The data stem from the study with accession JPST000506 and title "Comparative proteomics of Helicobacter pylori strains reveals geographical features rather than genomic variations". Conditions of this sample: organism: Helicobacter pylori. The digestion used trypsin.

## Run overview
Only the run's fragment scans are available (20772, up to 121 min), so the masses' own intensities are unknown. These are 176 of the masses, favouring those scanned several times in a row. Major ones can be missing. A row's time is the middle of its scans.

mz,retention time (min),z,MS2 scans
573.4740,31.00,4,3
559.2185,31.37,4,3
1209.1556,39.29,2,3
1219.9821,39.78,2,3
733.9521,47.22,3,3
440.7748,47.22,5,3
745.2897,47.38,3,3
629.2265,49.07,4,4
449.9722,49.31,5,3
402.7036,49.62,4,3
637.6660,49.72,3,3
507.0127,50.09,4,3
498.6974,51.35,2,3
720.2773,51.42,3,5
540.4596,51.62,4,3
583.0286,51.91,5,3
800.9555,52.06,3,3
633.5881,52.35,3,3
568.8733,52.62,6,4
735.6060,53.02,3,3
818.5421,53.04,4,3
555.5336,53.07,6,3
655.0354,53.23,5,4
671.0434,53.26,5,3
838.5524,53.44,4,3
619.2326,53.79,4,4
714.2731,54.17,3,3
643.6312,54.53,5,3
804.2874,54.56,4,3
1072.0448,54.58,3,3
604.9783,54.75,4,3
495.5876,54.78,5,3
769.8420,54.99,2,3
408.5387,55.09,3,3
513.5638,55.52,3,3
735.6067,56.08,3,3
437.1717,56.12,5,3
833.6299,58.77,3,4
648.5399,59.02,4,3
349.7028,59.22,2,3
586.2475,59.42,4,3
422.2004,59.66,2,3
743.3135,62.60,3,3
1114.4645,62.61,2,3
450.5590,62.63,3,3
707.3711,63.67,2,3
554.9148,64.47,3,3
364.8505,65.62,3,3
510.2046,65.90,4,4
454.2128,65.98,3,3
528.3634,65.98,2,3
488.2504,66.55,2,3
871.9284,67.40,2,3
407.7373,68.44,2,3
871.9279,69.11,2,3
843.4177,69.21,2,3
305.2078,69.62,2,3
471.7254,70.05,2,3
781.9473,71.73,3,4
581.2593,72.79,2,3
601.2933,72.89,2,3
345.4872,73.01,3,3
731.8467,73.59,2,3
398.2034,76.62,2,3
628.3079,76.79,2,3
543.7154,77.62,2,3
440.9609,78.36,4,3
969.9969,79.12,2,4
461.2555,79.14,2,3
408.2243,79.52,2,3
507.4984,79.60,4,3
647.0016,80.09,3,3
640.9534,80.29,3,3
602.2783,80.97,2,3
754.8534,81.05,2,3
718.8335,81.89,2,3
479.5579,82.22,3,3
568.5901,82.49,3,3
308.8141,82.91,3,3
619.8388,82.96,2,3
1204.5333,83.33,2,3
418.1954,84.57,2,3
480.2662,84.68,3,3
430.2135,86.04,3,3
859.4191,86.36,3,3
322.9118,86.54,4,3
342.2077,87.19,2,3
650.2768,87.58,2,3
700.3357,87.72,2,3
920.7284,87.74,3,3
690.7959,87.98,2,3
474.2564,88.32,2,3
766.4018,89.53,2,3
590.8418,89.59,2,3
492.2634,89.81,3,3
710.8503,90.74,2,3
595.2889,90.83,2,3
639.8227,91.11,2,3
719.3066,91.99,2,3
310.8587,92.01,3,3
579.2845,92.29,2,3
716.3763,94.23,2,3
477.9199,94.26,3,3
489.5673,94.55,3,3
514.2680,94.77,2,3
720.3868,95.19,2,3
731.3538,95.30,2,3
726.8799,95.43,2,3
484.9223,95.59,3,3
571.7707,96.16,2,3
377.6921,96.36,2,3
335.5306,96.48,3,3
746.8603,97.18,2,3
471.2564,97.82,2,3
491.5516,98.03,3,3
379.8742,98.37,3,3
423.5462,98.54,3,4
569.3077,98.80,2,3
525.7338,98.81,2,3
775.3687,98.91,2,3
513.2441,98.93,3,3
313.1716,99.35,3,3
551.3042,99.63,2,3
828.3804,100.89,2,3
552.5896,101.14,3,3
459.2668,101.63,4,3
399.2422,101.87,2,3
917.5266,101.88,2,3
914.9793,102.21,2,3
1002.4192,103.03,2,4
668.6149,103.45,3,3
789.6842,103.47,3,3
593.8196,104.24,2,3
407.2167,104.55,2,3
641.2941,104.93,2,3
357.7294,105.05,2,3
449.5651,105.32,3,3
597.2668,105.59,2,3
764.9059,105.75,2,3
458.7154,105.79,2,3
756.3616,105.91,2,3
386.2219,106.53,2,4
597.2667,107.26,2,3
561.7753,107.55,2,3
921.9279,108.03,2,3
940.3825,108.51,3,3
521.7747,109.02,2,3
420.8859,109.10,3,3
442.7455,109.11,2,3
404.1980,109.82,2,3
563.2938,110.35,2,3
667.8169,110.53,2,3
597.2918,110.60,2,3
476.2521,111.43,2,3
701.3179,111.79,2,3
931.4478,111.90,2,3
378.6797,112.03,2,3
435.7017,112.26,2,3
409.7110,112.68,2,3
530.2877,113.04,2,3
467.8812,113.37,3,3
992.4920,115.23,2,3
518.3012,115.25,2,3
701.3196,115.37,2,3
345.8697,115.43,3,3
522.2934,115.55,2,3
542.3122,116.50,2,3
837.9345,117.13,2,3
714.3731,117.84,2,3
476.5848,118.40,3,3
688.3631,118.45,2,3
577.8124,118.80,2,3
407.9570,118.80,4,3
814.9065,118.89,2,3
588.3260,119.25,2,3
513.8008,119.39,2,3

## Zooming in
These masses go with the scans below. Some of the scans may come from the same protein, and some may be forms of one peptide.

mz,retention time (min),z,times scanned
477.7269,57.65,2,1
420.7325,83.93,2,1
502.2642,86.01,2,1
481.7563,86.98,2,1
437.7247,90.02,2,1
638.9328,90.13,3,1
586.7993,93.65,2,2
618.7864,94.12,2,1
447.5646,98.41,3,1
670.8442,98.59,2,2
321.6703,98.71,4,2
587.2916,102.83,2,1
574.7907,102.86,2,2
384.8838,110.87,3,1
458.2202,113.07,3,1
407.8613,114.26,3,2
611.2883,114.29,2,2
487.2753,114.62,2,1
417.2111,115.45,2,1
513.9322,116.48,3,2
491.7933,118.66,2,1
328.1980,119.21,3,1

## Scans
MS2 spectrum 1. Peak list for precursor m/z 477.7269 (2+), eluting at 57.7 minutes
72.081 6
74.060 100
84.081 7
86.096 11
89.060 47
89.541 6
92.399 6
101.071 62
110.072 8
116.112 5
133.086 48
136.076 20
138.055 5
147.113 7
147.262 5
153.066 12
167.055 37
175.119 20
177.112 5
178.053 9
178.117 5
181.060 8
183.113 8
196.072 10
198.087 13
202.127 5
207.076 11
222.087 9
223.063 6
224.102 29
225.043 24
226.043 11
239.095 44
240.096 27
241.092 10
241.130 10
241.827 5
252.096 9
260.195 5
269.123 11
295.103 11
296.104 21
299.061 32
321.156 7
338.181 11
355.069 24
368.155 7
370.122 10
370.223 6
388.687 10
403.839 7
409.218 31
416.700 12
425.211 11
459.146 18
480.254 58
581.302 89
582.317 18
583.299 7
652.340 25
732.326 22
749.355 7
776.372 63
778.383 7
Possible peptides: unassigned

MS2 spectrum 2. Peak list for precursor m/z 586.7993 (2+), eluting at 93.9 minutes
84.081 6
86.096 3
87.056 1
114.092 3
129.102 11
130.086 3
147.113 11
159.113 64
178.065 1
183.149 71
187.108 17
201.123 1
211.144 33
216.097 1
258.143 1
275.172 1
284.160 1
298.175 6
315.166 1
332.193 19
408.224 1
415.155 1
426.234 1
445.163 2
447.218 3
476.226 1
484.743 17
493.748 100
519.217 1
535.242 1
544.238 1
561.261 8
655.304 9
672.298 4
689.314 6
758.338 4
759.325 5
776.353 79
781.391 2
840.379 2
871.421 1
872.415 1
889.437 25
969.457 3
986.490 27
Possible peptides:
#1 SVPLSQNDGQK	secure
Marked peaks: 84.08 imm K-NH3; 86.10 imm L/I; 87.06 imm N; 129.10 y1-H2O; 130.09 y1-NH3; 147.11 y1; 159.11 a2; 183.15 int. PL-CO; 187.11 b2; 201.12 int. LS; 211.14 int. PL; 216.10 int. SQ; 258.14 y2-NH3; 275.17 y2; 284.16 b3; 298.18 int. PLS; 315.17 y3-NH3; 332.19 y3; 415.16 int. QNDG; 426.23 int. PLSQ; 447.22 y4; 484.74 y9-H2O++; 493.75 y9++; 544.24 y5-NH3; 561.26 y5; 655.30 int. PLSQND; 672.30 y6-NH3; 689.31 y6; 758.34 y7-H2O; 759.33 y7-NH3; 776.35 y7; 871.42 y8-H2O; 872.42 y8-NH3; 889.44 y8; 969.46 y9-NH3; 986.49 y9

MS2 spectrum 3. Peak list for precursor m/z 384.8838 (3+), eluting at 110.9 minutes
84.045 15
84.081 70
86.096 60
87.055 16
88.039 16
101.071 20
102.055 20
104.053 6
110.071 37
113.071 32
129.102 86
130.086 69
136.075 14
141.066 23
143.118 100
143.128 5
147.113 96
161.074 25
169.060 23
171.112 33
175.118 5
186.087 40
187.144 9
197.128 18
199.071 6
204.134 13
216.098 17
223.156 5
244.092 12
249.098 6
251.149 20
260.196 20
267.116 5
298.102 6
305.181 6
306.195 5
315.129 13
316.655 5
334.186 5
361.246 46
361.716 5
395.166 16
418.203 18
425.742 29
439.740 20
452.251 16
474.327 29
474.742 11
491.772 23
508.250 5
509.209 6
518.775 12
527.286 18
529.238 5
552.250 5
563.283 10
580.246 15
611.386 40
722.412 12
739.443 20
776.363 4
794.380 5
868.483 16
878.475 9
Possible peptides:
#1 VANEQHITLK	favoured
Marked peaks: 84.05 imm E-H2O; 84.08 imm K-NH3; 86.10 imm L/I; 87.06 imm N; 101.07 imm Q; 102.06 imm E; 110.07 imm H; 129.10 y1-H2O; 130.09 y1-NH3; 143.12 a2; 147.11 y1; 171.11 b2; 186.09 int. AN; 216.10 int. NE-CO; 223.16 int. HI-CO; 244.09 int. NE; 251.15 int. HI; 260.20 y2; 306.20 y5++; 315.13 int. ANE; 361.25 y3; 361.72 y6-NH3++; 395.17 int. EQH; 425.74 y7-H2O++; 474.33 y4; 491.77 y8++; 508.25 int. EQHI; 509.21 int. NEQH; 518.78 y9-NH3++; 527.29 y9++; 611.39 y5; 722.41 y6-NH3; 739.44 y6; 868.48 y7

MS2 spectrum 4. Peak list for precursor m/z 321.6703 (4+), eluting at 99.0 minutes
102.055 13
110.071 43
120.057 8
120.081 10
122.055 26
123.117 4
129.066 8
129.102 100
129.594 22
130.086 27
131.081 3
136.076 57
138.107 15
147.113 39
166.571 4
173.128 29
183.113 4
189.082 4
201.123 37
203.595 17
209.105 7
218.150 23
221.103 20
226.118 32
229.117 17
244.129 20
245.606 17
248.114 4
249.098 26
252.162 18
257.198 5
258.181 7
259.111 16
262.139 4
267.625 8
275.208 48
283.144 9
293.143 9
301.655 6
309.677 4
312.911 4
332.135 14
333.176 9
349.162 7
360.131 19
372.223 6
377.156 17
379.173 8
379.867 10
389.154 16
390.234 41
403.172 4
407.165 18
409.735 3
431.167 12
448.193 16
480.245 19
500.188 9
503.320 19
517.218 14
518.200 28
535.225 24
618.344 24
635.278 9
Possible peptides:
#1 EQHASLDLDKK	secure
Marked peaks: 102.06 a1; 110.07 imm H; 129.10 y1-H2O; 129.59 y2-NH3++; 130.09 y1-NH3; 138.11 y2++; 147.11 y1; 189.08 b3-H2O++; 252.16 y4++; 257.20 y2-H2O; 258.18 y2-NH3; 275.21 y2; 309.68 y5++; 372.22 y3-H2O; 377.16 b3-H2O; 390.23 y3; 409.74 y7++; 448.19 b4-H2O; 503.32 y4; 535.23 b5-H2O; 618.34 y5

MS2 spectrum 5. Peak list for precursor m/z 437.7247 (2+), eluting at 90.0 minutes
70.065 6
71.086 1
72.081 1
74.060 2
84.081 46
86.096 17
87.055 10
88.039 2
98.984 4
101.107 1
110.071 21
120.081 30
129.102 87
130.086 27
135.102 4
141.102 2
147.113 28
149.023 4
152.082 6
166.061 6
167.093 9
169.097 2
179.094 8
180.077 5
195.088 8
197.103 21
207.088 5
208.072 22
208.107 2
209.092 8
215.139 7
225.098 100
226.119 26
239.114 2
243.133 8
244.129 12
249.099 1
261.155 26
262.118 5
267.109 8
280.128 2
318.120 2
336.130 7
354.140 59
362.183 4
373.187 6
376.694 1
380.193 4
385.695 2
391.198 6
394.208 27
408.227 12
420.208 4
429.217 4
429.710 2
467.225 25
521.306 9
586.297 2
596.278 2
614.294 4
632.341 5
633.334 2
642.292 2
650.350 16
Possible peptides:
#1 SHEIFNK	secure
Marked peaks: 84.08 imm K-NH3; 86.10 imm L/I; 87.06 imm N; 101.11 imm K; 110.07 imm H; 120.08 imm F; 129.10 y1-H2O; 130.09 y1-NH3; 147.11 y1; 197.10 a2; 207.09 b2-H2O; 215.14 int. EI-CO; 225.10 b2; 239.11 int. HE-CO; 243.13 int. EI; 244.13 y2-NH3; 249.10 int. HE-H2O; 261.16 y2; 262.12 int. FN; 267.11 int. HE; 336.13 b3-H2O; 354.14 b3; 362.18 int. HEI-H2O; 380.19 int. HEI; 385.70 y6-NH3++; 391.20 y3-NH3; 394.21 y6++; 408.23 y3; 467.23 b4; 521.31 y4; 586.30 a5; 596.28 b5-H2O; 614.29 b5; 632.34 y5-H2O; 650.35 y5

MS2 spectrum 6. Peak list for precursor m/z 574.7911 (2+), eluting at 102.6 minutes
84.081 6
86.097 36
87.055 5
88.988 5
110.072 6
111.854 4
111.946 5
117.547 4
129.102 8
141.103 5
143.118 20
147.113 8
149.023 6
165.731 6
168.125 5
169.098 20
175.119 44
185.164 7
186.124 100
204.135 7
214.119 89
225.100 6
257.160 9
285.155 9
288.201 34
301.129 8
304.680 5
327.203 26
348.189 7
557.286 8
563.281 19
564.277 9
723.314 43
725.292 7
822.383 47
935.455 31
Possible peptides:
#1 NVIVC[Carbamidomethyl]GGTGSGK	secure
Marked peaks: 84.08 imm K-NH3; 86.10 imm L/I; 87.06 a1; 129.10 y1-H2O; 147.11 y1; 186.12 a2; 204.14 y2; 214.12 b2; 327.20 b3; 348.19 y4; 563.28 y7; 723.31 y8; 822.38 y9; 935.46 y10

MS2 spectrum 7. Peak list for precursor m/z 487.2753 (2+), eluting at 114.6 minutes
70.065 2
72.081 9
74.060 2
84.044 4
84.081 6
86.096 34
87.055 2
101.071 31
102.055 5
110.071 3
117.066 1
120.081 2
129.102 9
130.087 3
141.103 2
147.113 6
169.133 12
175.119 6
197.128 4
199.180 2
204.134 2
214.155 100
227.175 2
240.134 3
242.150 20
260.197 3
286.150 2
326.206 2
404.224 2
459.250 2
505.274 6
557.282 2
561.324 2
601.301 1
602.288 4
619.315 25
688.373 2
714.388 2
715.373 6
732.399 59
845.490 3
Possible peptides:
#1 [Carbamidomethyl]-AILNTTQR	probable
Marked peaks: 74.06 imm T; 84.04 imm Q-NH3; 86.10 imm L/I; 87.06 imm N; 101.07 a1; 175.12 y1; 199.18 int. IL-CO; 214.16 a2; 227.18 int. IL; 242.15 b2; 286.15 y2-NH3; 404.22 y3; 505.27 y4; 601.30 y5-H2O; 602.29 y5-NH3; 619.32 y5; 714.39 y6-H2O; 715.37 y6-NH3; 732.40 y6; 845.49 y7

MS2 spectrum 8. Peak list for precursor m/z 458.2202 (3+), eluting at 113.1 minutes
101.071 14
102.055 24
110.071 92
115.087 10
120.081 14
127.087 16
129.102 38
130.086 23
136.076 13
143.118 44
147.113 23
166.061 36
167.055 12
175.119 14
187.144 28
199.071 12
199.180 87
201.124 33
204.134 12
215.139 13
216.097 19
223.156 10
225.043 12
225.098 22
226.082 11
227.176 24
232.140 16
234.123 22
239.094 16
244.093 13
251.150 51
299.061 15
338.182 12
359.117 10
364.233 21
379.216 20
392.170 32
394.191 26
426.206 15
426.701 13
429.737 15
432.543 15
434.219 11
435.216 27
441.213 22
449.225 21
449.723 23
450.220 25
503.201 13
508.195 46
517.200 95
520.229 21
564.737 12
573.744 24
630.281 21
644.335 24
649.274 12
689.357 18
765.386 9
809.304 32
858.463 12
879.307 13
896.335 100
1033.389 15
Possible peptides:
#1 ILIHSC[Carbamidomethyl]EQC[Carbamidomethyl]GR	secure
Marked peaks: 101.07 imm Q; 102.06 imm E; 110.07 imm H; 175.12 y1; 199.18 a2; 223.16 int. IH-CO; 225.10 int. HS; 227.18 b2; 232.14 y2; 251.15 int. IH; 338.18 int. IHS; 364.23 int. LIH; 392.17 y3; 503.20 y4-NH3; 508.20 y8-H2O++; 517.20 y8++; 520.23 y4; 564.74 y9-H2O++; 573.74 y9++; 630.28 y10++; 649.27 y5; 809.30 y6; 879.31 y7-NH3; 896.34 y7; 1033.39 y8

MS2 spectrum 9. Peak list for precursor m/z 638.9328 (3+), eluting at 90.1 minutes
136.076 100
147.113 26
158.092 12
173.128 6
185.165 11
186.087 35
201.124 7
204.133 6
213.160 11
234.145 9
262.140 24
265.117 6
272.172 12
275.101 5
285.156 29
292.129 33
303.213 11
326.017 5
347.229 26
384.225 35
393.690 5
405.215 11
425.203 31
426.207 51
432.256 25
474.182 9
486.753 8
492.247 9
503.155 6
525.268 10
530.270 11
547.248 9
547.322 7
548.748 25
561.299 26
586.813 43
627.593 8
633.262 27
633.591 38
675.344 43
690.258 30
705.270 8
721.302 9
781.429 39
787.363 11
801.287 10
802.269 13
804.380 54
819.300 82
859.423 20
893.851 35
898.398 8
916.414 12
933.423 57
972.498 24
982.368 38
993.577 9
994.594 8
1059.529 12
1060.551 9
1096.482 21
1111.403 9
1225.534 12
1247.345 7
Possible peptides:
#1 KDDDSEEYEENEERK	secure
Marked peaks: 136.08 imm Y; 147.11 y1; 303.21 y2; 393.69 y6-H2O++; 432.26 y3; 474.18 b4; 548.75 y8++; 561.30 y4; 633.26 parent-NH3+++; 633.59 parent-NH3+++ 13C; 675.34 y5; 690.26 b6; 721.30 y11++; 787.36 y6-NH3; 801.29 b7-H2O; 802.27 b7-NH3; 804.38 y6; 819.30 b7; 893.85 y14++; 933.42 y7; 982.37 b8; 1096.48 y8; 1111.40 b9; 1225.53 y9

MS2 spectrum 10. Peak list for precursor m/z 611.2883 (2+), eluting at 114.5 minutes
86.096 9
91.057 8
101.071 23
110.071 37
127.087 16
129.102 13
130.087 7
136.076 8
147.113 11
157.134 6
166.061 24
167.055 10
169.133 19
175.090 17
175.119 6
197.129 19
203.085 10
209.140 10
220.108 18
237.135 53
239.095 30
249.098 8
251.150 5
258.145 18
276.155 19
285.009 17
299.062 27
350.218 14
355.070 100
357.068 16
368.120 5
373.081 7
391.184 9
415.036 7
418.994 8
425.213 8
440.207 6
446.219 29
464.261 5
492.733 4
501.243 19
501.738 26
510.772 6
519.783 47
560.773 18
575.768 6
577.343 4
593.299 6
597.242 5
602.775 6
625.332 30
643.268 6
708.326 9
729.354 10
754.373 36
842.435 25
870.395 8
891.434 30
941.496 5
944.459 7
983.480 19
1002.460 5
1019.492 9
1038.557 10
Possible peptides:
#1 AMQHESLYSR	secure
Marked peaks: 86.10 imm L/I; 101.07 imm Q; 110.07 imm H; 136.08 imm Y; 175.09 a2; 175.12 y1; 203.09 b2; 425.21 y3; 446.22 y7++; 501.24 y8-H2O++; 501.74 y8-NH3++; 575.77 y9++; 597.24 b5; 602.78 parent-NH3++; 625.33 y5; 754.37 y6; 891.43 y7; 1002.46 y8-NH3; 1019.49 y8
Looks chimeric with: VHLNLHDDEK (2+), giving 147.11 y1; 237.14 b2; 276.16 y2; 350.22 b3; 391.18 y3; 464.26 b4; 577.34 b5; 643.27 y5; 870.40 y7; 944.46 b8; 983.48 y8

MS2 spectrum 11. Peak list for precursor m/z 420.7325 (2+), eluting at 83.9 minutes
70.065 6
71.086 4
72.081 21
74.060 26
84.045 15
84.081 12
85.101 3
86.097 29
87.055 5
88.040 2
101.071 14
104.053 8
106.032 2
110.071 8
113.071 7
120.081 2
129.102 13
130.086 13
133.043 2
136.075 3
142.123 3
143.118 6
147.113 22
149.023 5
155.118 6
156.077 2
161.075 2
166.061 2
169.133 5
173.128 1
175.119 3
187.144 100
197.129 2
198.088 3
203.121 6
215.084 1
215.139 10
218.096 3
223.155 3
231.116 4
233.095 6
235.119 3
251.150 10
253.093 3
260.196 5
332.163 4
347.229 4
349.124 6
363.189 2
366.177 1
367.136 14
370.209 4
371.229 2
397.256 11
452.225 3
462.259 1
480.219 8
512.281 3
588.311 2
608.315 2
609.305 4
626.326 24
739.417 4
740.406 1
Possible peptides:
#1 TLNDHLK	secure
Marked peaks: 74.06 a1; 84.08 imm K-NH3; 86.10 imm L/I; 87.06 imm N; 88.04 imm D; 110.07 imm H; 129.10 y1-H2O; 130.09 y1-NH3; 147.11 y1; 187.14 a2; 197.13 b2-H2O; 215.14 b2; 223.16 int. HL-CO; 251.15 int. HL; 253.09 int. DH; 260.20 y2; 366.18 int. DHL; 367.14 int. NDH; 370.21 y6++; 397.26 y3; 480.22 int. LNDH; 512.28 y4; 608.32 y5-H2O; 609.31 y5-NH3; 626.33 y5; 739.42 y6

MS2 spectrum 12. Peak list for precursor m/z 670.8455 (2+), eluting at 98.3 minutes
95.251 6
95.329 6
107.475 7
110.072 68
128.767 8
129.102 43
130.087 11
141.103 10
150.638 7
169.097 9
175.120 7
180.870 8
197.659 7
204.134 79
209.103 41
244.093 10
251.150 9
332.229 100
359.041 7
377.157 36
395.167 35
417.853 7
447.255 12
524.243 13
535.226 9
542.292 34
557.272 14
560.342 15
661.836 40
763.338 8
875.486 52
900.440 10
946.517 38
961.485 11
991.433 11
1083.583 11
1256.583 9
Compared with scan 4, the neutral mass is about 57.02 Da heavier. Moved by the same mass: that scan's y2 to 332.23, y3 to 447.26, y4 to 560.34.
Possible peptides:
#1 EQHASLDLDK[Carbamidomethyl]K	favoured
Marked peaks: 110.07 imm H; 129.10 y1-H2O; 130.09 y1-NH3; 209.10 int. HA; 332.23 y2; 377.16 b3-H2O; 395.17 b3; 447.26 y3; 535.23 b5-H2O; 542.29 y9++; 560.34 y4; 661.84 parent-H2O++; 763.34 b7-H2O; 875.49 y7; 946.52 y8; 991.43 b9-H2O; 1083.58 y9

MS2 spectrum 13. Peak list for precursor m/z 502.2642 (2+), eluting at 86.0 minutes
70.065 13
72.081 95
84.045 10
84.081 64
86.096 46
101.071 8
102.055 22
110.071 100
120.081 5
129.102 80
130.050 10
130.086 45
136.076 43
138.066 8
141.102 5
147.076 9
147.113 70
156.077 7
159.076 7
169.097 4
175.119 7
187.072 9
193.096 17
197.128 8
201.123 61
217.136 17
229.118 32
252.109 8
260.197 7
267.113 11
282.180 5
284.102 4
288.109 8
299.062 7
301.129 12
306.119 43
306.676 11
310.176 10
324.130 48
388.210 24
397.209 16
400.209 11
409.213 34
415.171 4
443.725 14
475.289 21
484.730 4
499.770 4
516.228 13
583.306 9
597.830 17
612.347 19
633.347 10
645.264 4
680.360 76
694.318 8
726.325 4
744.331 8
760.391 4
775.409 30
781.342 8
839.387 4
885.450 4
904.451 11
Possible peptides:
#1 VEYHNTIK	secure
Marked peaks: 72.08 imm V; 84.05 imm E-H2O; 84.08 imm K-NH3; 86.10 imm L/I; 102.06 imm E; 110.07 imm H; 129.10 y1-H2O; 130.09 y1-NH3; 136.08 imm Y; 147.11 y1; 201.12 a2; 229.12 b2; 252.11 int. HN; 260.20 y2; 301.13 int. YH; 306.68 y5++; 388.21 y6++; 415.17 int. YHN; 443.73 y7-H2O++; 475.29 y4; 612.35 y5; 726.33 b6-H2O; 744.33 b6; 775.41 y6; 904.45 y7
Looks chimeric with: GEHPSVSYK (2+), giving 187.07 b2; 310.18 y2; 324.13 b3; 397.21 y3; 583.31 y5; 680.36 y6; 694.32 b7

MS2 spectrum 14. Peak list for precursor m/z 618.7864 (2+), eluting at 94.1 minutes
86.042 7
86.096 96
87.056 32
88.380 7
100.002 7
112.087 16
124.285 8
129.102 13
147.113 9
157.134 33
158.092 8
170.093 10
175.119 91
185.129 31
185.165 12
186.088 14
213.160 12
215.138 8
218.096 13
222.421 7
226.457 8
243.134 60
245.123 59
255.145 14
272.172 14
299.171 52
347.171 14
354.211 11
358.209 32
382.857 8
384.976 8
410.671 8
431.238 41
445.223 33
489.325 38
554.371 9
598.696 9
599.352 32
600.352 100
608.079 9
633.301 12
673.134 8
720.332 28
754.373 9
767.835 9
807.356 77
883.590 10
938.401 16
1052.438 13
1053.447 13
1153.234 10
Possible peptides:
#1 LANMSSSN[Deamidated]NAAR	probable
Marked peaks: 86.10 imm L/I; 87.06 imm N; 112.09 imm R-NH3; 157.13 a2; 158.09 y1-NH3; 175.12 y1; 185.13 b2; 186.09 int. AN; 299.17 b3; 431.24 y4; 633.30 y6; 720.33 y7; 807.36 y8; 938.40 y9; 1052.44 y10; 1053.45 y10 13C

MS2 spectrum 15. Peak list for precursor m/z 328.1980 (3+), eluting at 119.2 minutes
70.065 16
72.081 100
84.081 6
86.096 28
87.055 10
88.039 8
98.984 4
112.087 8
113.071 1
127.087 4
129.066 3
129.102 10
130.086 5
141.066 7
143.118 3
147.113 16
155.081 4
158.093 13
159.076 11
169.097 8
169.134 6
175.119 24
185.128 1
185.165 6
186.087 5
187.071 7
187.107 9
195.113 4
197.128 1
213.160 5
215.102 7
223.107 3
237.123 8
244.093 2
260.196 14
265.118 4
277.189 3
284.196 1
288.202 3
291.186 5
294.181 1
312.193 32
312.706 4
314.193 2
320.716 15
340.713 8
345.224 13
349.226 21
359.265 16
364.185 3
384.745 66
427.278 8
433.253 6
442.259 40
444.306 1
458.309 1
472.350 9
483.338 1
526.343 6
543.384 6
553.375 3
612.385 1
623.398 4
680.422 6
Possible peptides:
#1 VDAGPVLRR	secure
Marked peaks: 70.07 imm P; 72.08 imm V; 86.10 imm L/I; 88.04 imm D; 112.09 imm R-NH3; 127.09 int. GP-CO; 129.07 int. AG; 155.08 int. GP; 158.09 y1-NH3; 159.08 int. DA-CO; 169.13 int. PV-CO; 175.12 y1; 185.17 int. VL-CO; 187.07 int. DA; 187.11 a2; 197.13 int. PV; 213.16 int. VL; 215.10 b2; 244.09 int. DAG; 314.19 y2-NH3; 320.72 y5++; 340.71 y6-NH3++; 349.23 y6++; 384.75 y7++; 427.28 y3-NH3; 433.25 y8-H2O++; 442.26 y8++; 444.31 y3; 526.34 y4-NH3; 623.40 y5-NH3; 680.42 y6-NH3

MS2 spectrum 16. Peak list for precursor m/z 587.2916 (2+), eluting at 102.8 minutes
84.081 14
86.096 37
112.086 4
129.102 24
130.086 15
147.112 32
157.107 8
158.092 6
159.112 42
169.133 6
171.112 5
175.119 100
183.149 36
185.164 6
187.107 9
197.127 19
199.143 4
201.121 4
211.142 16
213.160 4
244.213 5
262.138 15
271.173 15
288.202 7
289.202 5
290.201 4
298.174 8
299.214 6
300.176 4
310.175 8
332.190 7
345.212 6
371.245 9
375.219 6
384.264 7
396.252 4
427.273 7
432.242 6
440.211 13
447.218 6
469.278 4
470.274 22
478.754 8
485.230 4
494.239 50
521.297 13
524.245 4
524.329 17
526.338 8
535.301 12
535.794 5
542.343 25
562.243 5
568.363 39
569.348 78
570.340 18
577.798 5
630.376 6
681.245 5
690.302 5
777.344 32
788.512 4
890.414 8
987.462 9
Relative to scan 2, the neutral mass is about 0.98 Da heavier. The peaks in common include that scan's b2, y1, y3 and y4. Moved by the same mass: that scan's y5 to 562.24, y6 to 690.30, y7 to 777.34, y8 to 890.41, y9 to 987.46.
Possible peptides:
#1 SVPLSQN[Deamidated]DGQK	probable
Marked peaks: 84.08 imm K-NH3; 86.10 imm L/I; 129.10 y1-H2O; 130.09 y1-NH3; 147.11 y1; 159.11 a2; 187.11 b2; 298.17 int. PLS; 332.19 y3; 447.22 y4; 485.23 y9-H2O++; 494.24 y9++; 562.24 y5; 690.30 y6; 777.34 y7; 890.41 y8; 987.46 y9

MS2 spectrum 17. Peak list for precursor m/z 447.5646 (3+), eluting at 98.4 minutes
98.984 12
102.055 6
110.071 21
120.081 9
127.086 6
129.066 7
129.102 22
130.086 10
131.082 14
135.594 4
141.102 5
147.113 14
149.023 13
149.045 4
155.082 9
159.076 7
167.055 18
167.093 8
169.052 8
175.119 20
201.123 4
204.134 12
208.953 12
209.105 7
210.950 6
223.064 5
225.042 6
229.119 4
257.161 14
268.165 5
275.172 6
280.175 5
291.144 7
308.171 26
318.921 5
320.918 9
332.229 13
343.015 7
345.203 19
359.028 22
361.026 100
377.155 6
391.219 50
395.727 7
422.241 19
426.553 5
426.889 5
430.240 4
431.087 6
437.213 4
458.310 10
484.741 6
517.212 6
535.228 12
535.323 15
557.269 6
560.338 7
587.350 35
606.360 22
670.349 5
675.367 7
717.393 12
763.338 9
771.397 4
Possible peptides:
#1 EQHASLDLDK[Carbamidomethyl]K	uncertain
Marked peaks: 102.06 a1; 110.07 imm H; 129.10 y1-H2O; 130.09 y1-NH3; 147.11 y1; 332.23 y2; 377.16 b3-H2O; 535.23 b5-H2O; 560.34 y4; 675.37 y5; 763.34 b7-H2O

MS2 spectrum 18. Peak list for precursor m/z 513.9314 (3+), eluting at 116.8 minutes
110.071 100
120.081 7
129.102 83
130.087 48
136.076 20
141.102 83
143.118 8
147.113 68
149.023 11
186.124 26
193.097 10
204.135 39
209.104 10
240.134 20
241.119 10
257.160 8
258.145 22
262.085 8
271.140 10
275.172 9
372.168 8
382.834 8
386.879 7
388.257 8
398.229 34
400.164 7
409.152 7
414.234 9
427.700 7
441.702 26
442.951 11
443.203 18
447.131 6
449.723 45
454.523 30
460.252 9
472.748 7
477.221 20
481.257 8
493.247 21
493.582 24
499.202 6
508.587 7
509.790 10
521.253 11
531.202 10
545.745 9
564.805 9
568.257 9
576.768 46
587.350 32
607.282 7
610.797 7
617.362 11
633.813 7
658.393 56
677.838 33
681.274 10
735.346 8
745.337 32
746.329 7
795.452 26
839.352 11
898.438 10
Possible peptides:
#1 K[Carbamidomethyl]DDDTLHAAQLQK	favoured
#2 [Carbamidomethyl]-KDDDTLHAAQLQK	outside chance
Marked peaks (best match): 110.07 imm H; 129.10 y1-H2O; 130.09 y1-NH3; 147.11 y1; 209.10 int. HA; 257.16 y2-H2O; 258.15 y2-NH3; 271.14 int. AAQ; 275.17 y2; 388.26 y3; 398.23 y7++; 441.70 b7++; 477.22 b8++; 531.20 b4; 568.26 b10-NH3++; 576.77 b10++; 587.35 y5; 658.39 y6; 677.84 y12++; 745.34 b6; 795.45 y7

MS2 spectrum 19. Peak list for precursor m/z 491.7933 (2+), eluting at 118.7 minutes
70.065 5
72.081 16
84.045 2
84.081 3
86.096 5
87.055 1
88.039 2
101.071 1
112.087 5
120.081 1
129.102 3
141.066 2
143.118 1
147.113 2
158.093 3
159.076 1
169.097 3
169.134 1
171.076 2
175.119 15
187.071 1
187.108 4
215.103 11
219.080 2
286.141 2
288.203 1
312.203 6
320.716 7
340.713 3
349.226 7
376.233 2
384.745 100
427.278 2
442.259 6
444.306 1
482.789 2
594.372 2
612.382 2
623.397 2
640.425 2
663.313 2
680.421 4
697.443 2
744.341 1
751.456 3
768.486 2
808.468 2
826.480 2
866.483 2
The same neutral mass as scan 15, at another charge. Shared peaks include that scan's b2, y1, y3, y5++, y6++, y7++ and y8++.
Possible peptides:
#1 VDAGPVLRR	secure
Marked peaks: 70.07 imm P; 72.08 imm V; 86.10 imm L/I; 88.04 imm D; 112.09 imm R-NH3; 158.09 y1-NH3; 159.08 int. DA-CO; 175.12 y1; 187.07 int. DA; 187.11 a2; 215.10 b2; 286.14 b3; 312.20 y5-NH3++; 320.72 y5++; 340.71 y6-NH3++; 349.23 y6++; 376.23 y7-NH3++; 384.75 y7++; 427.28 y3-NH3; 442.26 y8++; 444.31 y3; 482.79 parent-H2O++; 623.40 y5-NH3; 640.43 y5; 680.42 y6-NH3; 697.44 y6; 751.46 y7-NH3; 768.49 y7; 808.47 b8; 866.48 y8-NH3

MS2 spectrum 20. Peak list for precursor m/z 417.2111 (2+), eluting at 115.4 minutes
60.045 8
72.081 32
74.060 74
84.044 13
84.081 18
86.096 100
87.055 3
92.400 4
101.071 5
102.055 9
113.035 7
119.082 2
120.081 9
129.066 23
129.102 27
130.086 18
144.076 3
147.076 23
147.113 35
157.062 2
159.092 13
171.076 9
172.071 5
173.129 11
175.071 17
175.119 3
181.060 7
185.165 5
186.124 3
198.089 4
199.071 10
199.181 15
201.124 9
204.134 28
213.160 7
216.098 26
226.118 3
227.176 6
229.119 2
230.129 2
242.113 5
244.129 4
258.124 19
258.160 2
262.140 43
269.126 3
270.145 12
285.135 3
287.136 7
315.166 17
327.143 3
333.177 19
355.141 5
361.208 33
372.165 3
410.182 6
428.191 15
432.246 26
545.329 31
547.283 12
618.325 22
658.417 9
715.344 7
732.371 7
Possible peptides:
#1 TNAWVDK	secure
Marked peaks: 72.08 imm V; 74.06 a1; 84.08 imm K-NH3; 87.06 imm N; 129.10 y1-H2O; 130.09 y1-NH3; 147.11 y1; 159.09 imm W; 198.09 b2-H2O; 199.07 b2-NH3; 216.10 b2; 244.13 y2-H2O; 262.14 y2; 269.13 b3-H2O; 287.14 b3; 361.21 y3; 372.17 int. NAW; 547.28 y4; 618.33 y5; 715.34 y6-NH3; 732.37 y6

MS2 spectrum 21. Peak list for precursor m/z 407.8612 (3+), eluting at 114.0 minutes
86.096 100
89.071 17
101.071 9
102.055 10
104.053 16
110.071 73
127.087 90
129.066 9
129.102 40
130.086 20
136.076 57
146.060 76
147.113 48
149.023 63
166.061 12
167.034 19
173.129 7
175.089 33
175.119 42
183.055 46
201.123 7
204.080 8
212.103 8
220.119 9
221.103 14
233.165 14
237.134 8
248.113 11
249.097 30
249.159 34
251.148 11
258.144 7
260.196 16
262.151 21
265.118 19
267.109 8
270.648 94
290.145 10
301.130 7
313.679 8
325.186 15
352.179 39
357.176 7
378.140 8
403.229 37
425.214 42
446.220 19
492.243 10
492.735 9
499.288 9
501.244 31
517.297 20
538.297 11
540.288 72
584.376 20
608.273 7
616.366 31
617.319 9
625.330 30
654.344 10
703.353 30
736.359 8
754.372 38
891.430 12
Same neutral mass as scan 10, in a different charge state. Recurring here: scan 10's y1, y3, y5, y6, y7 and y7++.
Possible peptides:
#1 AMQHESLYSR	secure
Marked peaks: 86.10 imm L/I; 101.07 imm Q; 102.06 imm E; 104.05 imm M; 110.07 imm H; 136.08 imm Y; 175.09 a2; 175.12 y1; 262.15 y2; 425.21 y3; 446.22 y7++; 501.24 y8-H2O++; 538.30 y4; 625.33 y5; 736.36 y6-H2O; 754.37 y6; 891.43 y7

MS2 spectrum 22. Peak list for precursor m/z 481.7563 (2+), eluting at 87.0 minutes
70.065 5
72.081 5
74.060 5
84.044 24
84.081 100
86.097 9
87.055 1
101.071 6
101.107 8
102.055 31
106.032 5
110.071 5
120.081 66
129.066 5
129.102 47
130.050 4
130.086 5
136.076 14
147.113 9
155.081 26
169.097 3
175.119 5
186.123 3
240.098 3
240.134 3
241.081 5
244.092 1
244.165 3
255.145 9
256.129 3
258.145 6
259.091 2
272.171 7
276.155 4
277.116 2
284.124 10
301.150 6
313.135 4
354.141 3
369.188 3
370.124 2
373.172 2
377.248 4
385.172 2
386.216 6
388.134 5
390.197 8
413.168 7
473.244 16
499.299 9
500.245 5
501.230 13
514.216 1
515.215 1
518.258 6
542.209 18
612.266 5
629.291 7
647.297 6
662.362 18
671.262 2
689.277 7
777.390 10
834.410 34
Possible peptides:
#1 KGDYINPR	secure
Marked peaks: 70.07 imm P; 84.08 imm K-NH3; 86.10 imm L/I; 87.06 imm N; 101.11 a1; 136.08 imm Y; 169.10 b2-NH3; 175.12 y1; 186.12 b2; 255.15 y2-NH3; 272.17 y2; 284.12 b3-NH3; 301.15 b3; 369.19 y3-NH3; 386.22 y3; 473.24 parent-NH3++; 499.30 y4; 662.36 y5; 777.39 y6; 834.41 y7

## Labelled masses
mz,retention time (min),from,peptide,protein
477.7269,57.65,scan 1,unknown,-
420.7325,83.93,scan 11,TLNDHLK,Uncharacterized protein (A0A7K1P208)
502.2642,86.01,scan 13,VEYHNTIK,Type I restriction enzyme endonuclease subunit (A0A3N5CF31)
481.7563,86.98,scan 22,KGDYINPR,a variant or close relative of Type I restriction enzyme endonuclease subunit (A0A3N5CF31)
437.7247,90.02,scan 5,SHEIFNK,leuS
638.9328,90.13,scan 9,KDDDSEEYEENEERK,a variant or close relative of rpoD
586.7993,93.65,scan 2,SVPLSQNDGQK,ureF
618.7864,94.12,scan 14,LANMSSSN[Deamidated]NAAR,virB11
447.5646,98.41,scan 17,EQHASLDLDK[Carbamidomethyl]K (only a guess),"rplI (or a close relative), if the peptide is right"
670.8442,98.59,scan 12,EQHASLDLDK[Carbamidomethyl]K (uncertain),"rplI (or a close relative), if the peptide is right"
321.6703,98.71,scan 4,EQHASLDLDKK,rplI (or a close relative)
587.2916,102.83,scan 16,SVPLSQN[Deamidated]DGQK,ureF
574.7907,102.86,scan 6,NVIVC[Carbamidomethyl]GGTGSGK,virB11
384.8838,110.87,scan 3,VANEQHITLK (uncertain),-
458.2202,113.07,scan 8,ILIHSC[Carbamidomethyl]EQC[Carbamidomethyl]GR,Ribosomal RNA small subunit methyltransferase E (A0AAW9KWB5)
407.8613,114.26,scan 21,AMQHESLYSR,ureF
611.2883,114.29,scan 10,AMQHESLYSR,ureF
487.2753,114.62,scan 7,[Carbamidomethyl]-AILNTTQR,leuS
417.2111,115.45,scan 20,TNAWVDK,cfa
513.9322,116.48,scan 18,K[Carbamidomethyl]DDDTLHAAQLQK (site uncertain),cfa
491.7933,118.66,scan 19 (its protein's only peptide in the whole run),VDAGPVLRR,rplV (rests on one peptide)
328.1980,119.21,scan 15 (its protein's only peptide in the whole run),VDAGPVLRR,rplV (rests on one peptide)

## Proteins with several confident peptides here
- Scans 2, 10, 16 and 21: 2 peptides of Urease accessory protein UreF (ureF, A0A7K1NZ16). These scans cover residues 196-206 and 241-250 of its 254 residues.
- Scans 5 and 7: 2 peptides of Leucine--tRNA ligase (leuS, Q9ZJ63). These scans cover residues 289-296 and 665-671 of its 806 residues.
- Scans 6 and 14: 2 peptides of Cag pathogenicity island protein virB11 (virB11, A0A2Z5W9D4). These scans cover residues 173-184 and 284-295 of its 330 residues.
- Scans 13 and 22: 2 peptides of Type I restriction enzyme endonuclease subunit (EGW01_05705, A0A3N5CF31) or of its close relatives.
- Scans 18 and 20: 2 peptides of Cyclopropane-fatty-acyl-phospholipid synthase (cfa, A0AAD1DD86). These scans cover residues 137-149 and 277-283 of its 389 residues.